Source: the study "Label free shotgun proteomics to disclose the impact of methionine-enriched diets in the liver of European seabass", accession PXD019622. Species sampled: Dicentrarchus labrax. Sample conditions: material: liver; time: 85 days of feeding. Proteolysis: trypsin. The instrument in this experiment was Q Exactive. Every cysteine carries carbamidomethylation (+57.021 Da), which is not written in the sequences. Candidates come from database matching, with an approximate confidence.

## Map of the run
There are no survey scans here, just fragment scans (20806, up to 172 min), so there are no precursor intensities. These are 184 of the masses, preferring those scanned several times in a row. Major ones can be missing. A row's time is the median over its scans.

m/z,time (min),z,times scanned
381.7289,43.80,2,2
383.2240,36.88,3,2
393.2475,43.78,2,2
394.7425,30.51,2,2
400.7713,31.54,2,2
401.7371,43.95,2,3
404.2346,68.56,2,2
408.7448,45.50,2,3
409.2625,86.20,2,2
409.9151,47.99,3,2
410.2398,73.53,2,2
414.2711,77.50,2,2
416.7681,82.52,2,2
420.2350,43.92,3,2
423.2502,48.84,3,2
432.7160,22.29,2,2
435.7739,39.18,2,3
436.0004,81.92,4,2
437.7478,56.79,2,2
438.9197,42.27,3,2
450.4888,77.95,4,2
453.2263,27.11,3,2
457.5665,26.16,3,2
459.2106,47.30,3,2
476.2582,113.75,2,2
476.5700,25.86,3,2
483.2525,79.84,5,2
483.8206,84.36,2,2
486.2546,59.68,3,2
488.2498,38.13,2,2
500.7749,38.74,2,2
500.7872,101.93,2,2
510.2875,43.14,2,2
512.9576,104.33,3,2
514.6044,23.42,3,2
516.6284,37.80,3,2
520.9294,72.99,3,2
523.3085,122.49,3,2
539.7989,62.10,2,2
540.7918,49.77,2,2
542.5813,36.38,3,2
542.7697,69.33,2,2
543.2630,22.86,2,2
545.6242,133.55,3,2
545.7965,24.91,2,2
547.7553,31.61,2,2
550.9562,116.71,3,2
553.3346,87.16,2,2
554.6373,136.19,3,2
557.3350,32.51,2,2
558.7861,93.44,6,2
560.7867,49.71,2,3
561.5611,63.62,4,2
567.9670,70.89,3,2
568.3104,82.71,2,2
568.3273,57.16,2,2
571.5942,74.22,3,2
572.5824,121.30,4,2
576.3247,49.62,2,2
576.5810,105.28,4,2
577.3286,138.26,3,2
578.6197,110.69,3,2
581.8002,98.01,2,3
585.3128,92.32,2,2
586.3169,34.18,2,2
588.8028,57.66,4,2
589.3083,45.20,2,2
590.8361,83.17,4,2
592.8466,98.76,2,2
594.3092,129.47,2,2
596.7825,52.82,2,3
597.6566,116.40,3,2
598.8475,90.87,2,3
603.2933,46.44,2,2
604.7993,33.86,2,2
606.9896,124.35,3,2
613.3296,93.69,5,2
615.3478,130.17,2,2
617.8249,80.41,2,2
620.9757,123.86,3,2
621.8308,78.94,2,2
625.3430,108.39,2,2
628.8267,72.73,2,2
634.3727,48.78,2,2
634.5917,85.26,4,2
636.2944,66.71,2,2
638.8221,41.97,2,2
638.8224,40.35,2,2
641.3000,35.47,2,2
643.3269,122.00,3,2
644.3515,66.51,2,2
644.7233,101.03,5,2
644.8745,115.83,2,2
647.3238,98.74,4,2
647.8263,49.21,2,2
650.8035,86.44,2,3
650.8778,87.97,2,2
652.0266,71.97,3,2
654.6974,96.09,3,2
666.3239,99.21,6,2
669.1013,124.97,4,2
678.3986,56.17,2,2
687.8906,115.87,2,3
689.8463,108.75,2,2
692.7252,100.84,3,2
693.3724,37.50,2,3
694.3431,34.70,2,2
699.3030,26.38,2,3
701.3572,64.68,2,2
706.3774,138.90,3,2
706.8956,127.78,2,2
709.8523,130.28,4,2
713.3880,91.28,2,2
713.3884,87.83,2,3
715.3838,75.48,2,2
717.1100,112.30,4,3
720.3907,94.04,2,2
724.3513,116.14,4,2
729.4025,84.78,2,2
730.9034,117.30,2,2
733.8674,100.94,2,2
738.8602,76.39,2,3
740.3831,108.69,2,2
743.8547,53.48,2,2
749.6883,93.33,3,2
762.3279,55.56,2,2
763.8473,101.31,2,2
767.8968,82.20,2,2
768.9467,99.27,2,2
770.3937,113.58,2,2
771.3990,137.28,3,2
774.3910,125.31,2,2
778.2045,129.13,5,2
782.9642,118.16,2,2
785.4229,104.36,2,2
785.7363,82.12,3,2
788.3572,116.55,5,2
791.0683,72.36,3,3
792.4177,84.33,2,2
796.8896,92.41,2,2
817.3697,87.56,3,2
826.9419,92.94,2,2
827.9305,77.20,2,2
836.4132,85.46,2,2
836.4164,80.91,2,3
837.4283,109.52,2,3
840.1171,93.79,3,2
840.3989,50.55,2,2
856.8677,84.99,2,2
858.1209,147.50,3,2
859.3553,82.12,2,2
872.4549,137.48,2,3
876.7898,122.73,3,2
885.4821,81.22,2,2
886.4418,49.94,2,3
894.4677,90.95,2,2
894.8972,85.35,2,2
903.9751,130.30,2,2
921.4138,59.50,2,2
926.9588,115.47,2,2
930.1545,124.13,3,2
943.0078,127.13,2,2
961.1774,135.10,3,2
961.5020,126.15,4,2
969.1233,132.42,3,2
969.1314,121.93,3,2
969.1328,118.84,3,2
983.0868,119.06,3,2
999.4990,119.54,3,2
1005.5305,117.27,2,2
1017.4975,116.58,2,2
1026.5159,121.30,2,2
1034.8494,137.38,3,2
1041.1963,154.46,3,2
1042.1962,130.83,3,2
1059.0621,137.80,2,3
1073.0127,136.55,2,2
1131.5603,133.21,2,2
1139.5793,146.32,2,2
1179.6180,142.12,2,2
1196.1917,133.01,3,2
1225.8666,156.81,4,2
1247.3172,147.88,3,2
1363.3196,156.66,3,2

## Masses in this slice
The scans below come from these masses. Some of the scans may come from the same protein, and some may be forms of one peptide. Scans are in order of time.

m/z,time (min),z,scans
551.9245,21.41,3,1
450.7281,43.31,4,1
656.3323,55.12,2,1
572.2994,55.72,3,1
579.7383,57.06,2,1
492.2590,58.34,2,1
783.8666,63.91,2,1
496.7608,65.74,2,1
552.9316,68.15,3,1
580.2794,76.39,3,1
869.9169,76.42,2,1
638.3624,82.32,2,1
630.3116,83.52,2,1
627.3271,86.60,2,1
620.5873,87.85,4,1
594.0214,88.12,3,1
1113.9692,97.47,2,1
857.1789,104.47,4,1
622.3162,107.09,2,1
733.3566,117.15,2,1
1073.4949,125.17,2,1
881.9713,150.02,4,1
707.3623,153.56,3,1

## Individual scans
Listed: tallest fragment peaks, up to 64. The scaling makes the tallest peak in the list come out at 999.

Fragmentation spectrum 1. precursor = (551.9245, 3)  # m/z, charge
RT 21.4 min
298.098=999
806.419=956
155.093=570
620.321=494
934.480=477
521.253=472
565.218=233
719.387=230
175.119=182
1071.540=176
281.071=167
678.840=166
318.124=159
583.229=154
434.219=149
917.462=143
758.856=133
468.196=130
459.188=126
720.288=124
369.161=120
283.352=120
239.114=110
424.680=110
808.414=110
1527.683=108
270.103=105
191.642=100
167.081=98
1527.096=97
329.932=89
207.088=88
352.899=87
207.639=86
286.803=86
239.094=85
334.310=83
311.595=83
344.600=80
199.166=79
Ion assignments:
mz,ion
175.119,y1
434.219,y3
521.253,y4
620.321,y5
719.387,y6
806.419,y7
934.480,y8
1071.540,y9
678.840,y12^2+
758.856,y13^2+
298.098,b2
583.229,b5
720.288,b6
424.680,b7^2+
468.196,b8^2+
318.124,y2-NH3
917.462,y8-NH3
565.218,b5-H2O
459.188,b8-H2O^2+
270.103,a2
239.114,internal-TH
Best match: HCPSTHQSVVSVCR 0.99

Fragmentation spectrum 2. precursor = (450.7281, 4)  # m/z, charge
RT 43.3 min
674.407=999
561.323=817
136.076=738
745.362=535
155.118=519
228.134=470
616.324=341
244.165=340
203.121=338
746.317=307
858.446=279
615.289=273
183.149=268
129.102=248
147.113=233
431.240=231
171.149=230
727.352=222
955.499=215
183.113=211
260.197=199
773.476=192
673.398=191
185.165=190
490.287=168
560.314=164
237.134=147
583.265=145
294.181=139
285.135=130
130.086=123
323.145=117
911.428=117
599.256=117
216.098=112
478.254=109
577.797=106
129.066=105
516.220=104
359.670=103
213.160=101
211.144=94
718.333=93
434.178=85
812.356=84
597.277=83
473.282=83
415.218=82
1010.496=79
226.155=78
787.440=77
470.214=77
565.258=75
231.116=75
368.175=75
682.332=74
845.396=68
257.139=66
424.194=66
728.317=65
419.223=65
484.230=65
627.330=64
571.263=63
Ion assignments:
mz,ion
147.113,y1
294.181,y2
431.240,y3
616.324,y5
745.362,y6
858.446,y7
955.499,y8
478.254,y8^2+
231.116,b2
682.332,b6
845.396,b7
129.102,y1-H2O
130.086,y1-NH3
727.352,y6-H2O
203.121,a2
323.145,internal-GQH
368.175,internal-MVH
470.214,internal-GQHF
516.220,internal-HTNY
136.076,imm Y
Best match: VMVHTNYPLEGQHFK 0.99

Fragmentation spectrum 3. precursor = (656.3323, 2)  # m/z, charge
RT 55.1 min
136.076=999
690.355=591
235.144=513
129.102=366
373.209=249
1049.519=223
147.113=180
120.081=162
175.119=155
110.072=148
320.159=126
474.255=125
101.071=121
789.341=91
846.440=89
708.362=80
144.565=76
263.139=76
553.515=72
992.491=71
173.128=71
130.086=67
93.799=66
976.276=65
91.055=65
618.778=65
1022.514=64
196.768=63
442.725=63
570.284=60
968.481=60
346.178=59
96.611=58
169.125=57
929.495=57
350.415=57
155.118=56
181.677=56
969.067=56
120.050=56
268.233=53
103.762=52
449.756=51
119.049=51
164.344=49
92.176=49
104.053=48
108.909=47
Ion assignments:
mz,ion
147.113,y1
373.209,y3
474.255,y4
992.491,y9
1049.519,y10
263.139,b2
320.159,b3
129.102,y1-H2O
130.086,y1-NH3
235.144,a2
120.081,imm F
136.076,imm Y
Best match: YVGFGNTVTPEK 0.90

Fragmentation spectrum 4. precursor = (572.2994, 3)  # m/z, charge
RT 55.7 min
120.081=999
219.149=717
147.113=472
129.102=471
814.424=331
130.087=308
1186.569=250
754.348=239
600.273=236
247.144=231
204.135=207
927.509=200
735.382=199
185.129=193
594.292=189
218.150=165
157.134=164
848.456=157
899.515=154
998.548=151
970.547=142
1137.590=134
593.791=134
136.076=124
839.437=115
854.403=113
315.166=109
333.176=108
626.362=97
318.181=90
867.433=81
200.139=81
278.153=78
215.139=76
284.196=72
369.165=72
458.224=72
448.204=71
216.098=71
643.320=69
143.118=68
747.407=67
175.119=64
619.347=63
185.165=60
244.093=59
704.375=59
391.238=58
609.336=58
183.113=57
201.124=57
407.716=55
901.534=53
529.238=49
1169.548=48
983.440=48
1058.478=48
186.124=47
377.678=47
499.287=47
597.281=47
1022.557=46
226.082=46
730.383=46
Ion assignments:
mz,ion
147.113,y1
278.153,y2
391.238,y3
619.347,y5
747.407,y6
848.456,y7
600.273,b5
754.348,b7
377.678,b7^2+
867.433,b8
129.102,y1-H2O
130.087,y1-NH3
730.383,y6-NH3
369.165,b7-NH3^2+
597.281,b11-H2O^2+
839.437,a8
458.224,internal-LTQD
529.238,internal-EREN
Best match: AERENPGLTQDIIMK 0.99

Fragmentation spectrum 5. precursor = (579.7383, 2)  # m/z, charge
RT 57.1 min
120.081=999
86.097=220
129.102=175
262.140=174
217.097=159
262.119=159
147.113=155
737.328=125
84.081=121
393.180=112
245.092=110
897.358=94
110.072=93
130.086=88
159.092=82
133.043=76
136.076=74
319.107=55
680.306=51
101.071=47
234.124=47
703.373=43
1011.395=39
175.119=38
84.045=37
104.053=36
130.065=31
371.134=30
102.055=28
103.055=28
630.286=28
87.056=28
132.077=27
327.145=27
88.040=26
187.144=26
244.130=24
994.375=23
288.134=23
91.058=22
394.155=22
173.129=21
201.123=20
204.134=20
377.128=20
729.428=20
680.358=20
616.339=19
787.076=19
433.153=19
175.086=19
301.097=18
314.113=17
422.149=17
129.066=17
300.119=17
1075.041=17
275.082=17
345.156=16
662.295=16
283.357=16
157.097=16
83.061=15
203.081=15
Ion assignments:
mz,ion
147.113,y1
262.140,y2
393.180,y3
680.306,y5
737.328,y6
897.358,y7
1011.395,y8
262.119,b2
422.149,b3
129.102,y1-H2O
130.086,y1-NH3
244.130,y2-H2O
662.295,y5-H2O
994.375,y8-NH3
245.092,b2-NH3
234.124,a2
394.155,a3
275.082,internal-NC
288.134,internal-TW
301.097,internal-CGT-H2O
319.107,internal-CGT
327.145,internal-GTW-H2O
345.156,internal-GTW
433.153,internal-WMD
84.081,imm K-NH3
87.056,imm N
88.040,imm D
104.053,imm M
120.081,imm F
133.043,imm C(cam)
159.092,imm W
Best match: FNCGTWMDK 0.99

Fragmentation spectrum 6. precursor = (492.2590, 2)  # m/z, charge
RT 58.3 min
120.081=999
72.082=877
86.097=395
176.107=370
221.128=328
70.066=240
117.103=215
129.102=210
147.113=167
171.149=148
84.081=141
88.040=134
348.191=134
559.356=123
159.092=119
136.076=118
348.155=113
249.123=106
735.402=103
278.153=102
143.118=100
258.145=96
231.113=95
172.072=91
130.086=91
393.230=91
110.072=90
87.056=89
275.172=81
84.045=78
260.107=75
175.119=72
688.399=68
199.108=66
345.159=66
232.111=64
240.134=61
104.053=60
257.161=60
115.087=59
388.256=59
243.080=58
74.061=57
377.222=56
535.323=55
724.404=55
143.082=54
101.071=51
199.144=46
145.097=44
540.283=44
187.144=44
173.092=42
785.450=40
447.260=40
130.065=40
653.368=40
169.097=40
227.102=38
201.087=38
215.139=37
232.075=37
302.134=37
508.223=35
Ion assignments:
mz,ion
147.113,y1
278.153,y2
377.222,y3
540.283,y4
653.368,y5
724.404,y6
260.107,b2
129.102,y1-H2O
130.086,y1-NH3
232.111,a2
345.159,internal-CAL
348.191,internal-ALY
447.260,internal-ALYV
508.223,internal-CALY
72.082,imm V
84.081,imm K-NH3
86.097,imm L/I
104.053,imm M
136.076,imm Y
Best match: VCALYVMK 0.90

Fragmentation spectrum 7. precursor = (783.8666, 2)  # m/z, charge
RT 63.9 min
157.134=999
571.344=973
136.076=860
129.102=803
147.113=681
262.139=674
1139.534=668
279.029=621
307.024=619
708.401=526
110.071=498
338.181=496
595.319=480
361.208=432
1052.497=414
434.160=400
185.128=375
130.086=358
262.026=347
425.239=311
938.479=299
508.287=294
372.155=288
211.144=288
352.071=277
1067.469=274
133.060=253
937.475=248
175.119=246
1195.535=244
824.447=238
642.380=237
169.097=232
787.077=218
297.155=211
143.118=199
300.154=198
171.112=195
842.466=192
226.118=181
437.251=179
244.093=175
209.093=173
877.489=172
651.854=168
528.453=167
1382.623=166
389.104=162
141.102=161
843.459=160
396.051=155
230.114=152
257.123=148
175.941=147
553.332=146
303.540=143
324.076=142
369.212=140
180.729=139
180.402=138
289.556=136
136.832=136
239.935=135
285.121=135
Ion assignments:
mz,ion
175.119,y1
338.181,y2
437.251,y3
508.287,y4
595.319,y5
708.401,y6
937.475,y8
1052.497,y9
1139.534,y10
1382.623,y12
185.128,b2
300.154,b3
157.134,a2
136.076,imm Y
Best match: ALDQSDNDISAVYR 0.90

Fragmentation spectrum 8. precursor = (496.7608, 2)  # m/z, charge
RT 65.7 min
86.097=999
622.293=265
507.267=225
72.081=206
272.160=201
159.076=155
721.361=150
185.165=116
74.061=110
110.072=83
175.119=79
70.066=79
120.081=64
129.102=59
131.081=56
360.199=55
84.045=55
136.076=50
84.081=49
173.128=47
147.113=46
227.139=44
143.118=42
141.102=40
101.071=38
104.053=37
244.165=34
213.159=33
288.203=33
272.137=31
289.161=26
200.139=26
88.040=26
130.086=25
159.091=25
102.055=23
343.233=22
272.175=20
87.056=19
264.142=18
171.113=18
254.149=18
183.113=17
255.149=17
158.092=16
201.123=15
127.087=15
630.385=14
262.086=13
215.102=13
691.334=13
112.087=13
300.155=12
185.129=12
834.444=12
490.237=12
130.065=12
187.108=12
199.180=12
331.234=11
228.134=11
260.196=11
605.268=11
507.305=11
Ion assignments:
mz,ion
175.119,y1
289.161,y2
360.199,y3
507.267,y4
622.293,y5
721.361,y6
834.444,y7
159.076,b2
272.160,b3
158.092,y1-NH3
272.137,y2-NH3
490.237,y4-NH3
605.268,y5-NH3
254.149,b3-H2O
74.061,a1
131.081,a2
244.165,a3
143.118,internal-GL-CO
171.113,internal-GL
185.165,internal-LV-CO
187.108,internal-VD-CO
213.159,internal-LV
215.102,internal-VD
72.081,imm V
86.097,imm L/I
87.056,imm N
88.040,imm D
112.087,imm R-NH3
120.081,imm F
Best match: TGLVDFANR 0.99

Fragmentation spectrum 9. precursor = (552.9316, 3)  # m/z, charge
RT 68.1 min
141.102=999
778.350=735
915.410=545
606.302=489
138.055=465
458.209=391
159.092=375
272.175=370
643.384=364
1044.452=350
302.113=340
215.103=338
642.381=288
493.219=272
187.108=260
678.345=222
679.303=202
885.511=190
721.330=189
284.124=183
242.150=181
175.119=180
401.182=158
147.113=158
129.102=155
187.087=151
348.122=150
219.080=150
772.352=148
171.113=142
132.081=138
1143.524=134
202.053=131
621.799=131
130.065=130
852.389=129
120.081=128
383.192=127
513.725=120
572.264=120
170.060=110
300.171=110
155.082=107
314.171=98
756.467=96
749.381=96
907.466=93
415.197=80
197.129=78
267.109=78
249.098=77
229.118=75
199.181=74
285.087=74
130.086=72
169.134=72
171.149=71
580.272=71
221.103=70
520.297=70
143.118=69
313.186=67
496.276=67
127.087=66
Ion assignments:
mz,ion
175.119,y1
493.219,y4
606.302,y5
721.330,y6
778.350,y7
915.410,y8
458.209,y8^2+
1044.452,y9
1143.524,y10
572.264,y10^2+
621.799,y11^2+
772.352,y13^2+
300.171,b2
415.197,b3
513.725,y9-H2O^2+
272.175,a2
314.171,internal-DVV
401.182,internal-WDV
159.092,imm W
Best match: IWDVVEHGDIGCTR 0.99

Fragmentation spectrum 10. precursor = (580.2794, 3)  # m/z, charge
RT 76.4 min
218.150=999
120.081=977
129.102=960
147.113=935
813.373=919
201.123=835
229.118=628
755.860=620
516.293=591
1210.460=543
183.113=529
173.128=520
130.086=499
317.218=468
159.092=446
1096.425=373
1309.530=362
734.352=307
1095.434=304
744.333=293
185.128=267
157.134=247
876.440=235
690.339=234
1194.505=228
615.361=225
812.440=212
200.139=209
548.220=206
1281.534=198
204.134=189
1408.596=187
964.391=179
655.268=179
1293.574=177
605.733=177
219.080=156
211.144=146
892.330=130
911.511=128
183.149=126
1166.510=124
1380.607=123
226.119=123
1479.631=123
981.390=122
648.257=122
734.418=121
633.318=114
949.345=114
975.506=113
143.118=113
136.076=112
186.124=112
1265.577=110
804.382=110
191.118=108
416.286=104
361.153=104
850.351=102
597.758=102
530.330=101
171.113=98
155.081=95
Ion assignments:
mz,ion
147.113,y1
218.150,y2
317.218,y3
416.286,y4
530.330,y5
734.418,y7
633.318,y11^2+
690.339,y12^2+
755.860,y13^2+
813.373,y14^2+
229.118,b2
129.102,y1-H2O
130.086,y1-NH3
200.139,y2-H2O
201.123,a2
143.118,internal-VA-CO
171.113,internal-VA
120.081,imm F
Best match: IDMNMRDEGFNVVAK 0.99

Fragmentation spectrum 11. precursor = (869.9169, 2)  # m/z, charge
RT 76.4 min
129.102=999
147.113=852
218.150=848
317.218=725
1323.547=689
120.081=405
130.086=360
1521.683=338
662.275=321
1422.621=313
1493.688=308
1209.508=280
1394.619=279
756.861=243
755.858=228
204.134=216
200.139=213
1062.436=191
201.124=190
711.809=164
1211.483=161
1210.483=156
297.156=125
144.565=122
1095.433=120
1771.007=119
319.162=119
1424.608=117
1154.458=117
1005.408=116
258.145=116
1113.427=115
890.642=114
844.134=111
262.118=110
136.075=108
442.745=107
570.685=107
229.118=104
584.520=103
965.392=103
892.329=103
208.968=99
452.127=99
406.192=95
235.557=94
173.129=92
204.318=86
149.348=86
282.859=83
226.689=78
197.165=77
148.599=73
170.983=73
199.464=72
Same neutral mass as scan 10, at another charge and at about the same time. Shared peaks include that scan's b2, y1, y2, y3 and y13^2+.
Ion assignments:
mz,ion
147.113,y1
218.150,y2
317.218,y3
755.858,y13^2+
229.118,b2
1005.408,b8
1062.436,b9
1209.508,b10
1323.547,b11
662.275,b11^2+
1422.621,b12
711.809,b12^2+
1521.683,b13
129.102,y1-H2O
130.086,y1-NH3
200.139,y2-H2O
1493.688,y13-NH3
201.124,a2
1394.619,a12
262.118,internal-FN
120.081,imm F
Best match: IDMNMRDEGFNVVAK 0.99

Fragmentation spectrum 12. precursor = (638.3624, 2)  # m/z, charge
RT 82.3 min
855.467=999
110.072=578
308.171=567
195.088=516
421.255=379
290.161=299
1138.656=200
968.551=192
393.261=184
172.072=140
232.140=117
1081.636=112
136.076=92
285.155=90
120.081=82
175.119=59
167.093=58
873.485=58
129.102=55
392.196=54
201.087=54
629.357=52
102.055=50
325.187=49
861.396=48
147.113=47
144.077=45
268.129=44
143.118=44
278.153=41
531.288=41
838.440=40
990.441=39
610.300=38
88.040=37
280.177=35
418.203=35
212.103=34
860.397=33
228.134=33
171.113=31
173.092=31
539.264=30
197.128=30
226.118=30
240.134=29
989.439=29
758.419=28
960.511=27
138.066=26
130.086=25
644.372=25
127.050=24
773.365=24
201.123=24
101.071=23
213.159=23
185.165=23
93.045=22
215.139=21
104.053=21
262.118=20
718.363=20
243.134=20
Ion assignments:
mz,ion
175.119,y1
232.140,y2
418.203,y4
531.288,y5
644.372,y6
758.419,y7
855.467,y8
968.551,y9
1081.636,y10
1138.656,y11
195.088,b2
308.171,b3
421.255,b4
838.440,y8-NH3
290.161,b3-H2O
167.093,a2
280.177,a3
393.261,a4
629.357,p-H2O^2+
143.118,internal-GL-CO
171.113,internal-GL
212.103,internal-PN
228.134,internal-NL
325.187,internal-IPN
102.055,imm E
110.072,imm H
Best match: HGLIPNLLGEGR 0.99
Likely interfering peptide: NGLESYAFNMK/2 at m/z 637.30, with y1 147.113, b2 172.072, y2 278.153, b3 285.155, y3 392.196, y4 539.264, y5 610.300, y6 773.365, y7 860.397, y8 989.439

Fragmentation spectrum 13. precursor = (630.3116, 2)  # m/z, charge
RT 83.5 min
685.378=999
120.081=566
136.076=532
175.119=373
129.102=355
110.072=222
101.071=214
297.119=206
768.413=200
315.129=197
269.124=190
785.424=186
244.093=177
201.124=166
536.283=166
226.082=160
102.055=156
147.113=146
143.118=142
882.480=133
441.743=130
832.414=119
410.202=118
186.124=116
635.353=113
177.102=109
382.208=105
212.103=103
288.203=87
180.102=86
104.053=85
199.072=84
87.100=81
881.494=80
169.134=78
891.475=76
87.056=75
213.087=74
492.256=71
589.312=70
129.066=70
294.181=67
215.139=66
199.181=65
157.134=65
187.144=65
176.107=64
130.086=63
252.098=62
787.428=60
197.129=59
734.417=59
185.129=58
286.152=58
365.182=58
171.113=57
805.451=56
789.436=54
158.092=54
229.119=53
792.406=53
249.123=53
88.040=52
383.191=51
Ion assignments:
mz,ion
175.119,y1
288.203,y2
685.378,y5
832.414,y6
244.093,b2
315.129,b3
158.092,y1-NH3
768.413,y6-CH4SO
881.494,y7-CH4SO
226.082,b2-H2O
297.119,b3-H2O
410.202,b4-H2O
102.055,a1
87.056,imm N
104.053,imm M
Best match: ENALM(+15.99)PNWLR 0.99

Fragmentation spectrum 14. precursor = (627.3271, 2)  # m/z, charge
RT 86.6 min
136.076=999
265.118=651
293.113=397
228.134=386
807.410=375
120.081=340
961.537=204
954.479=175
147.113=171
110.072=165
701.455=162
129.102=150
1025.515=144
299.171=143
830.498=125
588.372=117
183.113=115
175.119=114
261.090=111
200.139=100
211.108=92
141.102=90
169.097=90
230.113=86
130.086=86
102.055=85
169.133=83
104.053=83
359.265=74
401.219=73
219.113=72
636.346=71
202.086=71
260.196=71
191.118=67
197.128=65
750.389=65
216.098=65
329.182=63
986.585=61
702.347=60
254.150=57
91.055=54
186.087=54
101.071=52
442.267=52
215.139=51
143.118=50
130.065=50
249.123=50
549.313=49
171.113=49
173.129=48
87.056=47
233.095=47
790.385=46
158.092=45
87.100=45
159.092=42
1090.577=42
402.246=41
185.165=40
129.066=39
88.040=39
Ion assignments:
mz,ion
147.113,y1
260.196,y2
359.265,y3
588.372,y5
701.455,y6
830.498,y7
961.537,y8
1090.577,y9
293.113,b2
129.102,y1-H2O
130.086,y1-NH3
265.118,a2
197.128,internal-IT-H2O
215.139,internal-IT
230.113,internal-TQ
233.095,internal-EM-CO
261.090,internal-EM
329.182,internal-TQV
442.267,internal-ITQV
101.071,imm Q
102.055,imm E
104.053,imm M
136.076,imm Y
Best match: YEMEITQVIK 0.99
Likely interfering peptide: LNAFGNSFLNR/2 at m/z 626.83, with y1 175.119, b2 228.134, b3 299.171, y3 402.246, y4 549.313, y5 636.346, y6 750.389, y7 807.410, y8 954.479, y9 1025.515

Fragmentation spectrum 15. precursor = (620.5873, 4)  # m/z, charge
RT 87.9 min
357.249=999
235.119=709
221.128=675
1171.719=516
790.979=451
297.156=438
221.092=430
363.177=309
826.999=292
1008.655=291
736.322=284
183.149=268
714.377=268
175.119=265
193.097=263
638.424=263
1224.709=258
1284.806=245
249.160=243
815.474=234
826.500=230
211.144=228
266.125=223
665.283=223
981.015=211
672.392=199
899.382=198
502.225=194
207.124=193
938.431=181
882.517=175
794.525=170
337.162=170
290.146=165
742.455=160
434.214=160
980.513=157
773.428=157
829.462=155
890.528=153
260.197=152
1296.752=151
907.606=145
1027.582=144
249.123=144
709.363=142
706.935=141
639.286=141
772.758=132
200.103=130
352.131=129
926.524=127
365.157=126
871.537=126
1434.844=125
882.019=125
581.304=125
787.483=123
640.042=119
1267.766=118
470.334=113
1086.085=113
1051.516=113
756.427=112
Ion assignments:
mz,ion
260.197,y2
357.249,y3
470.334,y4
638.424,y6
794.525,y7
907.606,y8
1008.655,y9
1171.719,y10
1284.806,y11
706.935,y12^2+
742.455,y13^2+
790.979,y14^2+
826.500,y15^2+
890.528,y16^2+
772.758,y21^3+
221.092,b2
352.131,b3
899.382,b8
1267.766,y11-NH3
882.019,y16-NH3^2+
193.097,a2
297.156,internal-QAP
337.162,internal-HQA
363.177,internal-PHQ
434.214,internal-PHQA
826.999,y15^2+ 13C
882.517,y16-NH3^2+ 13C
Best match: YGMNPHQAPAQLYTLRPALPLK 0.99

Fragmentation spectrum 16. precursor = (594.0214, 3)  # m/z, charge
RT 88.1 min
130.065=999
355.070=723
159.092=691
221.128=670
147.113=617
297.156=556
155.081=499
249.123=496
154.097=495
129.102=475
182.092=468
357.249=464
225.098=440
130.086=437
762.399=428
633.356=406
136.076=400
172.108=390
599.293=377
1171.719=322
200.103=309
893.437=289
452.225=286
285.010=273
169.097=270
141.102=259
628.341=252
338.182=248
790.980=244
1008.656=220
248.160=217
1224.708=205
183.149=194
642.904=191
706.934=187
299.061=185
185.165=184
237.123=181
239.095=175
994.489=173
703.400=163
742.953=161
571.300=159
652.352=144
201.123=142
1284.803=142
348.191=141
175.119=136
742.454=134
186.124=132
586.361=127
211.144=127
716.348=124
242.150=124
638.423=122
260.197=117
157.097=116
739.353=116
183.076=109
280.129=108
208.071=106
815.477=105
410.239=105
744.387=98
Against scan 15, this peptide measures about 699.28 Da lighter. Shared peaks include scan 15's y3, y6, y9, y10, y11, y12^2+, y13^2+ and y14^2+. Shifted by that mass: scan 15's b8 to 200.103 (b2 here).
Ion assignments:
mz,ion
147.113,y1
260.197,y2
357.249,y3
638.423,y6
1008.656,y9
1171.719,y10
586.361,y10^2+
1284.803,y11
642.904,y11^2+
706.934,y12^2+
742.454,y13^2+
790.980,y14^2+
200.103,b2
297.156,b3
129.102,y1-H2O
130.086,y1-NH3
182.092,b2-H2O
183.076,b2-NH3
280.129,b3-NH3
703.400,b13-H2O^2+
172.108,a2
410.239,internal-PAQL
136.076,imm Y
742.953,y13^2+ 13C
Best match: QAPAQLYTLRPALPLK 0.99

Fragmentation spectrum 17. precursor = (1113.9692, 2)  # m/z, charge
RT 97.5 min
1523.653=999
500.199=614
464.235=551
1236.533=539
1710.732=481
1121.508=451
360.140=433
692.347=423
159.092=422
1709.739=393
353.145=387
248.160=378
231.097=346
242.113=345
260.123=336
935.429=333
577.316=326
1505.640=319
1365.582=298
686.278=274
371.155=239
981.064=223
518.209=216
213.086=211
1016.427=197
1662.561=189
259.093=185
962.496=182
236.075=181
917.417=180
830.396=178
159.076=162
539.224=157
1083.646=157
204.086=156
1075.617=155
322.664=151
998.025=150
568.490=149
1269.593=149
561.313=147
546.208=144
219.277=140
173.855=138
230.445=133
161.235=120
Ion assignments:
mz,ion
248.160,y2
464.235,y4
577.316,y5
692.347,y6
935.429,y8
1121.508,y9
1236.533,y10
1365.582,y11
1523.653,y13
1709.739,y14
159.076,b2
260.123,b3
518.209,b5
917.417,y8-H2O
1505.640,y13-H2O
242.113,b3-H2O
371.155,b4-H2O
500.199,b5-H2O
686.278,b6-H2O
213.086,internal-TE-H2O
231.097,internal-TE
259.093,internal-EE
360.140,internal-TEE
159.092,imm W
1710.732,y14 13C
Best match: SATEEWGTEDWNEDLSETK 0.99

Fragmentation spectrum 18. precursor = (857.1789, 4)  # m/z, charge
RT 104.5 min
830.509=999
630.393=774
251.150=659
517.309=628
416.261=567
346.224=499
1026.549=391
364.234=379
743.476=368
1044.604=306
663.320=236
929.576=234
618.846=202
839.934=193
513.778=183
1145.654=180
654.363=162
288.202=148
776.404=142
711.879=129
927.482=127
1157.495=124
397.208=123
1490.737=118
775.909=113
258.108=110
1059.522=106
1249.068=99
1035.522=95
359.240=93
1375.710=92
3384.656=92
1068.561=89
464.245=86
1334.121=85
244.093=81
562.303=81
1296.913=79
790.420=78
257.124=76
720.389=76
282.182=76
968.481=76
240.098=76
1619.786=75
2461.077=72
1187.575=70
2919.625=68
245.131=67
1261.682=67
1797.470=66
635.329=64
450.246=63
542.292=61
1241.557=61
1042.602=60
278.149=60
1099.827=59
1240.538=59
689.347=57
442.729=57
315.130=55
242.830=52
Ion assignments:
mz,ion
288.202,y2
359.240,y3
416.261,y4
517.309,y5
630.393,y6
743.476,y7
830.509,y8
929.576,y9
1044.604,y10
1145.654,y11
1375.710,y13
1490.737,y14
1619.786,y15
251.150,b2
364.234,b3
790.420,b8
927.482,b9
464.245,b9^2+
1026.549,b10
513.778,b10^2+
562.303,b11^2+
618.846,b12^2+
654.363,b13^2+
711.879,b14^2+
775.909,b15^2+
839.934,b16^2+
968.481,b18^2+
1249.068,b23^2+
346.224,b3-H2O
240.098,internal-QE-H2O
244.093,internal-DQ
257.124,internal-QQ
258.108,internal-QE
282.182,internal-PLA
315.130,internal-ADQ
397.208,internal-PLAD
776.404,b15^2+ 13C
Best match: HLLPGGQSHVPLADQQQEDDDTDVSLITGALR 0.99

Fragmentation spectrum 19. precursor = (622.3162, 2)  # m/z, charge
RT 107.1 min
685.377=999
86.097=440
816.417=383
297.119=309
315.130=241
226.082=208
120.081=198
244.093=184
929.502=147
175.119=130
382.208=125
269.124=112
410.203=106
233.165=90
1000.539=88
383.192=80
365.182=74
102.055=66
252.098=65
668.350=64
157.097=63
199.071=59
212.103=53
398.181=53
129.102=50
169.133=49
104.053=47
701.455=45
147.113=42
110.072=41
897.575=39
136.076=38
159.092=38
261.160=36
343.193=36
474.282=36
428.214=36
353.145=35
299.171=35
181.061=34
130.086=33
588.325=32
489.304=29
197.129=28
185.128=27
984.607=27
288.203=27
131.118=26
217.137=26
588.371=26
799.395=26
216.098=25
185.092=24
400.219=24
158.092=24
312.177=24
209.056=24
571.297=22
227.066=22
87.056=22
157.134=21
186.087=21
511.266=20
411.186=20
Against scan 13, this peptide measures about 15.99 Da lighter. Shared peaks include that scan's b2, b3, y1, y2 and y5. Shifted by that mass: scan 13's y6 to 816.417.
Ion assignments:
mz,ion
175.119,y1
288.203,y2
474.282,y3
588.325,y4
685.377,y5
343.193,y5^2+
816.417,y6
929.502,y7
1000.539,y8
244.093,b2
315.130,b3
428.214,b4
158.092,y1-NH3
571.297,y4-NH3
668.350,y5-NH3
799.395,y6-NH3
226.082,b2-H2O
227.066,b2-NH3
297.119,b3-H2O
410.203,b4-H2O
411.186,b4-NH3
102.055,a1
216.098,a2
400.219,a4
157.134,internal-AL-CO
185.128,internal-AL
186.087,internal-NA
212.103,internal-PN
299.171,internal-NAL
398.181,internal-PNW
511.266,internal-PNWL
86.097,imm L/I
87.056,imm N
104.053,imm M
159.092,imm W
Best match: ENALMPNWLR 0.99

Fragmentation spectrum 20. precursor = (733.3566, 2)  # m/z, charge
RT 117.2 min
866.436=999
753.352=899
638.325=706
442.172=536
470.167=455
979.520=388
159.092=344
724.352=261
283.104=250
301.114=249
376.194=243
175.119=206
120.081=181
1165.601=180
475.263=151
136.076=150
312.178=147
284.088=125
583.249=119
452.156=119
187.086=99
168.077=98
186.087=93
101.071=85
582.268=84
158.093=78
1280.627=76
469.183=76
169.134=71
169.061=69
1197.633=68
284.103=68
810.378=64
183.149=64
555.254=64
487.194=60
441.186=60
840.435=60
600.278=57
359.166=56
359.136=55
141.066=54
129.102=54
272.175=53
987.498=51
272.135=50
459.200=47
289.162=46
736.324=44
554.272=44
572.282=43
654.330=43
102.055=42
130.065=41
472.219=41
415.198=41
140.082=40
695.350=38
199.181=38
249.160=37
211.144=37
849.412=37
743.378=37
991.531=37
Ion assignments:
mz,ion
175.119,y1
289.162,y2
376.194,y3
475.263,y4
638.325,y5
753.352,y6
866.436,y7
979.520,y8
1165.601,y9
1280.627,y10
186.087,b2
301.114,b3
487.194,b4
600.278,b5
272.135,y2-NH3
359.166,y3-NH3
736.324,y6-NH3
849.412,y7-NH3
168.077,b2-H2O
169.061,b2-NH3
283.104,b3-H2O
284.088,b3-NH3
469.183,b4-H2O
470.167,b4-NH3
582.268,b5-H2O
583.249,b5-NH3
695.350,b6-H2O
810.378,b7-H2O
101.071,a1
158.093,a2
459.200,a4
572.282,a5
724.352,p-H2O^2+
359.136,internal-GDW
415.198,internal-DWL
472.219,internal-GDWL
136.076,imm Y
159.092,imm W
Best match: QGDWLIDYVSNR 0.99

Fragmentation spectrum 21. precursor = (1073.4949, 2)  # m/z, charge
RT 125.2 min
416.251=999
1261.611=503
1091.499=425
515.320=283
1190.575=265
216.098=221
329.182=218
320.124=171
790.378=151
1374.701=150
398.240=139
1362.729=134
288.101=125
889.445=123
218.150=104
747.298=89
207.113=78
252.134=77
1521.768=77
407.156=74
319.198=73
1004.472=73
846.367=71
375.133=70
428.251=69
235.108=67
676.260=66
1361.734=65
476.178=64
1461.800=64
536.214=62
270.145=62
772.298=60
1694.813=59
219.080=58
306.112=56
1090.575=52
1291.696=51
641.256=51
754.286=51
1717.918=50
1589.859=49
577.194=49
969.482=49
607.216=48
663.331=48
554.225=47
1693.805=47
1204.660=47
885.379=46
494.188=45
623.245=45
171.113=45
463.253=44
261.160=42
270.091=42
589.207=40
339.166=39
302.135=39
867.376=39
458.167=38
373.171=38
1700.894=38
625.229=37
Ion assignments:
mz,ion
218.150,y2
319.198,y3
416.251,y4
515.320,y5
790.378,y7
889.445,y8
1004.472,y9
1091.499,y10
1190.575,y11
1261.611,y12
1374.701,y13
1521.768,y14
1693.805,y16
219.080,b2
306.112,b3
625.229,b6
772.298,b7
885.379,b8
398.240,y4-H2O
288.101,b3-H2O
607.216,b6-H2O
754.286,b7-H2O
867.376,b8-H2O
171.113,internal-AV
207.113,internal-SF-CO
235.108,internal-SF
252.134,internal-PTA-H2O
261.160,internal-FI
270.145,internal-PTA
302.135,internal-VSD
320.124,internal-FGD
373.171,internal-AVSD
375.133,internal-DVC
407.156,internal-SFGD
1694.813,y16 13C
Best match: MSSFGDFIAVSDVCDVPTAK 0.99
Likely interfering peptide: SQLVQQVASINSLLEASQTK/2 at m/z 1072.58, with b2 216.098, b3 329.182, b4 428.251, y4 463.253, y6 663.331, y10 1090.575, y13 1361.734

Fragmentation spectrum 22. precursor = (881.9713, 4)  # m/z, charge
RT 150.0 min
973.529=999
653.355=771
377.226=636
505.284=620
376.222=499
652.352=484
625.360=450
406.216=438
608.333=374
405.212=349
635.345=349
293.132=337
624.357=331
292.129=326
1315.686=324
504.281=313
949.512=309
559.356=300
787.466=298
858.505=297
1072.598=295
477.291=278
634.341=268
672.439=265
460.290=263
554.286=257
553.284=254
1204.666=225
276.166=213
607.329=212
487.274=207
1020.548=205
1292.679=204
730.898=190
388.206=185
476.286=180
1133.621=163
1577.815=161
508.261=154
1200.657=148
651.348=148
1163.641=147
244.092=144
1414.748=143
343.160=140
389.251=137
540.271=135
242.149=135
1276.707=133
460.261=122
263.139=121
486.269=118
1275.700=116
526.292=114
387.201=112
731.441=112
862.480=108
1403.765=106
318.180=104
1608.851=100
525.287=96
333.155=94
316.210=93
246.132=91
Ion assignments:
mz,ion
276.166,y2
389.251,y3
460.290,y4
559.356,y5
672.439,y6
787.466,y7
858.505,y8
973.529,y9
1072.598,y10
1200.657,y11
1315.686,y12
1414.748,y13
1577.815,y14
1020.548,b9
1133.621,b10
1204.666,b11
1275.700,b12
1403.765,b13
730.898,b14^2+
318.180,internal-GFI
333.155,internal-QGF
343.160,internal-VDQ
504.281,internal-IQVY
1276.707,b12 13C
Best match: LALNTLHQELAAQGFIQVYVDQVDADIVAITR 0.99

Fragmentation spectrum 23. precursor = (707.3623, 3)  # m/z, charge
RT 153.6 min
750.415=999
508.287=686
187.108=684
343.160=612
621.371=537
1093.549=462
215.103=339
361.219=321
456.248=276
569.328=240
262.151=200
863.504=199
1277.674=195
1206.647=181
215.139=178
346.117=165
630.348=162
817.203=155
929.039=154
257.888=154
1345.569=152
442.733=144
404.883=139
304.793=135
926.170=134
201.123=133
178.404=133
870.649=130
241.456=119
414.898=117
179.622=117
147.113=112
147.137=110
Ion assignments:
mz,ion
262.151,y2
361.219,y3
508.287,y4
621.371,y5
750.415,y6
863.504,y7
1093.549,y9
1206.647,y10
1277.674,y11
215.103,b2
343.160,b3
456.248,b4
569.328,b5
187.108,a2
346.117,internal-NCA
Best match: DVQILNCALDDIEIFVSR 0.99

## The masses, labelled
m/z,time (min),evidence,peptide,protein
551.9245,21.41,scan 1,HCPSTHQSVVSVCR,agla
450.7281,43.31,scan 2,VMVHTNYPLEGQHFK,agla
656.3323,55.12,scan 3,YVGFGNTVTPEK,arfgap1
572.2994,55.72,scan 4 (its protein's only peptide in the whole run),AERENPGLTQDIIMK,Programmed cell death 10b (A0A8C4F4W0) (rests on one peptide)
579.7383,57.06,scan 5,FNCGTWMDK,agla
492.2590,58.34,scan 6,VCALYVMK,mlec
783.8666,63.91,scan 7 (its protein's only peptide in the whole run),ALDQSDNDISAVYR,glyr1 (rests on one peptide)
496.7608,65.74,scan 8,TGLVDFANR,atic
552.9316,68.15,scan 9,IWDVVEHGDIGCTR,"Complement component c3b, tandem duplicate 1 (A0A8C4GSL5)"
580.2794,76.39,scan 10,IDMNMRDEGFNVVAK,agla
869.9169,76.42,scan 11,IDMNMRDEGFNVVAK,agla
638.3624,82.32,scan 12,HGLIPNLLGEGR,agla
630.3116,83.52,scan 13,ENALM(+15.99)PNWLR,fah
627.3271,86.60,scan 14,YEMEITQVIK,"Complement component c3b, tandem duplicate 1 (A0A8C4GSL5)"
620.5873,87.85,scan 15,YGMNPHQAPAQLYTLRPALPLK,atic
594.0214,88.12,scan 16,QAPAQLYTLRPALPLK,atic
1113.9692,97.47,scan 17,SATEEWGTEDWNEDLSETK,ubap2l
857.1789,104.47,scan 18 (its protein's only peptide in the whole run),HLLPGGQSHVPLADQQQEDDDTDVSLITGALR,DPH2 (rests on one peptide)
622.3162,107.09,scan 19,ENALMPNWLR,fah
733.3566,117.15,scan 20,QGDWLIDYVSNR,agla
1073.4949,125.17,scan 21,MSSFGDFIAVSDVCDVPTAK,atic
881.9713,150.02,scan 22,LALNTLHQELAAQGFIQVYVDQVDADIVAITR,agla
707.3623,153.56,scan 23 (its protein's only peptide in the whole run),DVQILNCALDDIEIFVSR,Epidermal growth factor receptor kinase substrate 8-like protein 2 (A0A8C4GPM3) (rests on one peptide)

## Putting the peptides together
- Scans 1, 2, 5, 10, 11, 12, 20 and 22: 7 peptides of Glycogen debranching enzyme (agla, A0A8P4GJJ5). These scans cover residues 46-60, 707-752, 966-977, 1137-1148, 1230-1244 and 1258-1266 of its 1534 residues.
- Scans 8, 15, 16 and 21: 4 peptides of Bifunctional purine biosynthesis protein ATIC (atic, A0A8C4HXH0). These scans cover residues 15-23, 208-229 and 312-331 of its 591 residues.
- Scans 9 and 14: 2 peptides of Complement component c3b, tandem duplicate 1 (LOC127354096, A0A8C4GSL5). These scans cover residues 639-652 and 1677-1686 of its 1784 residues.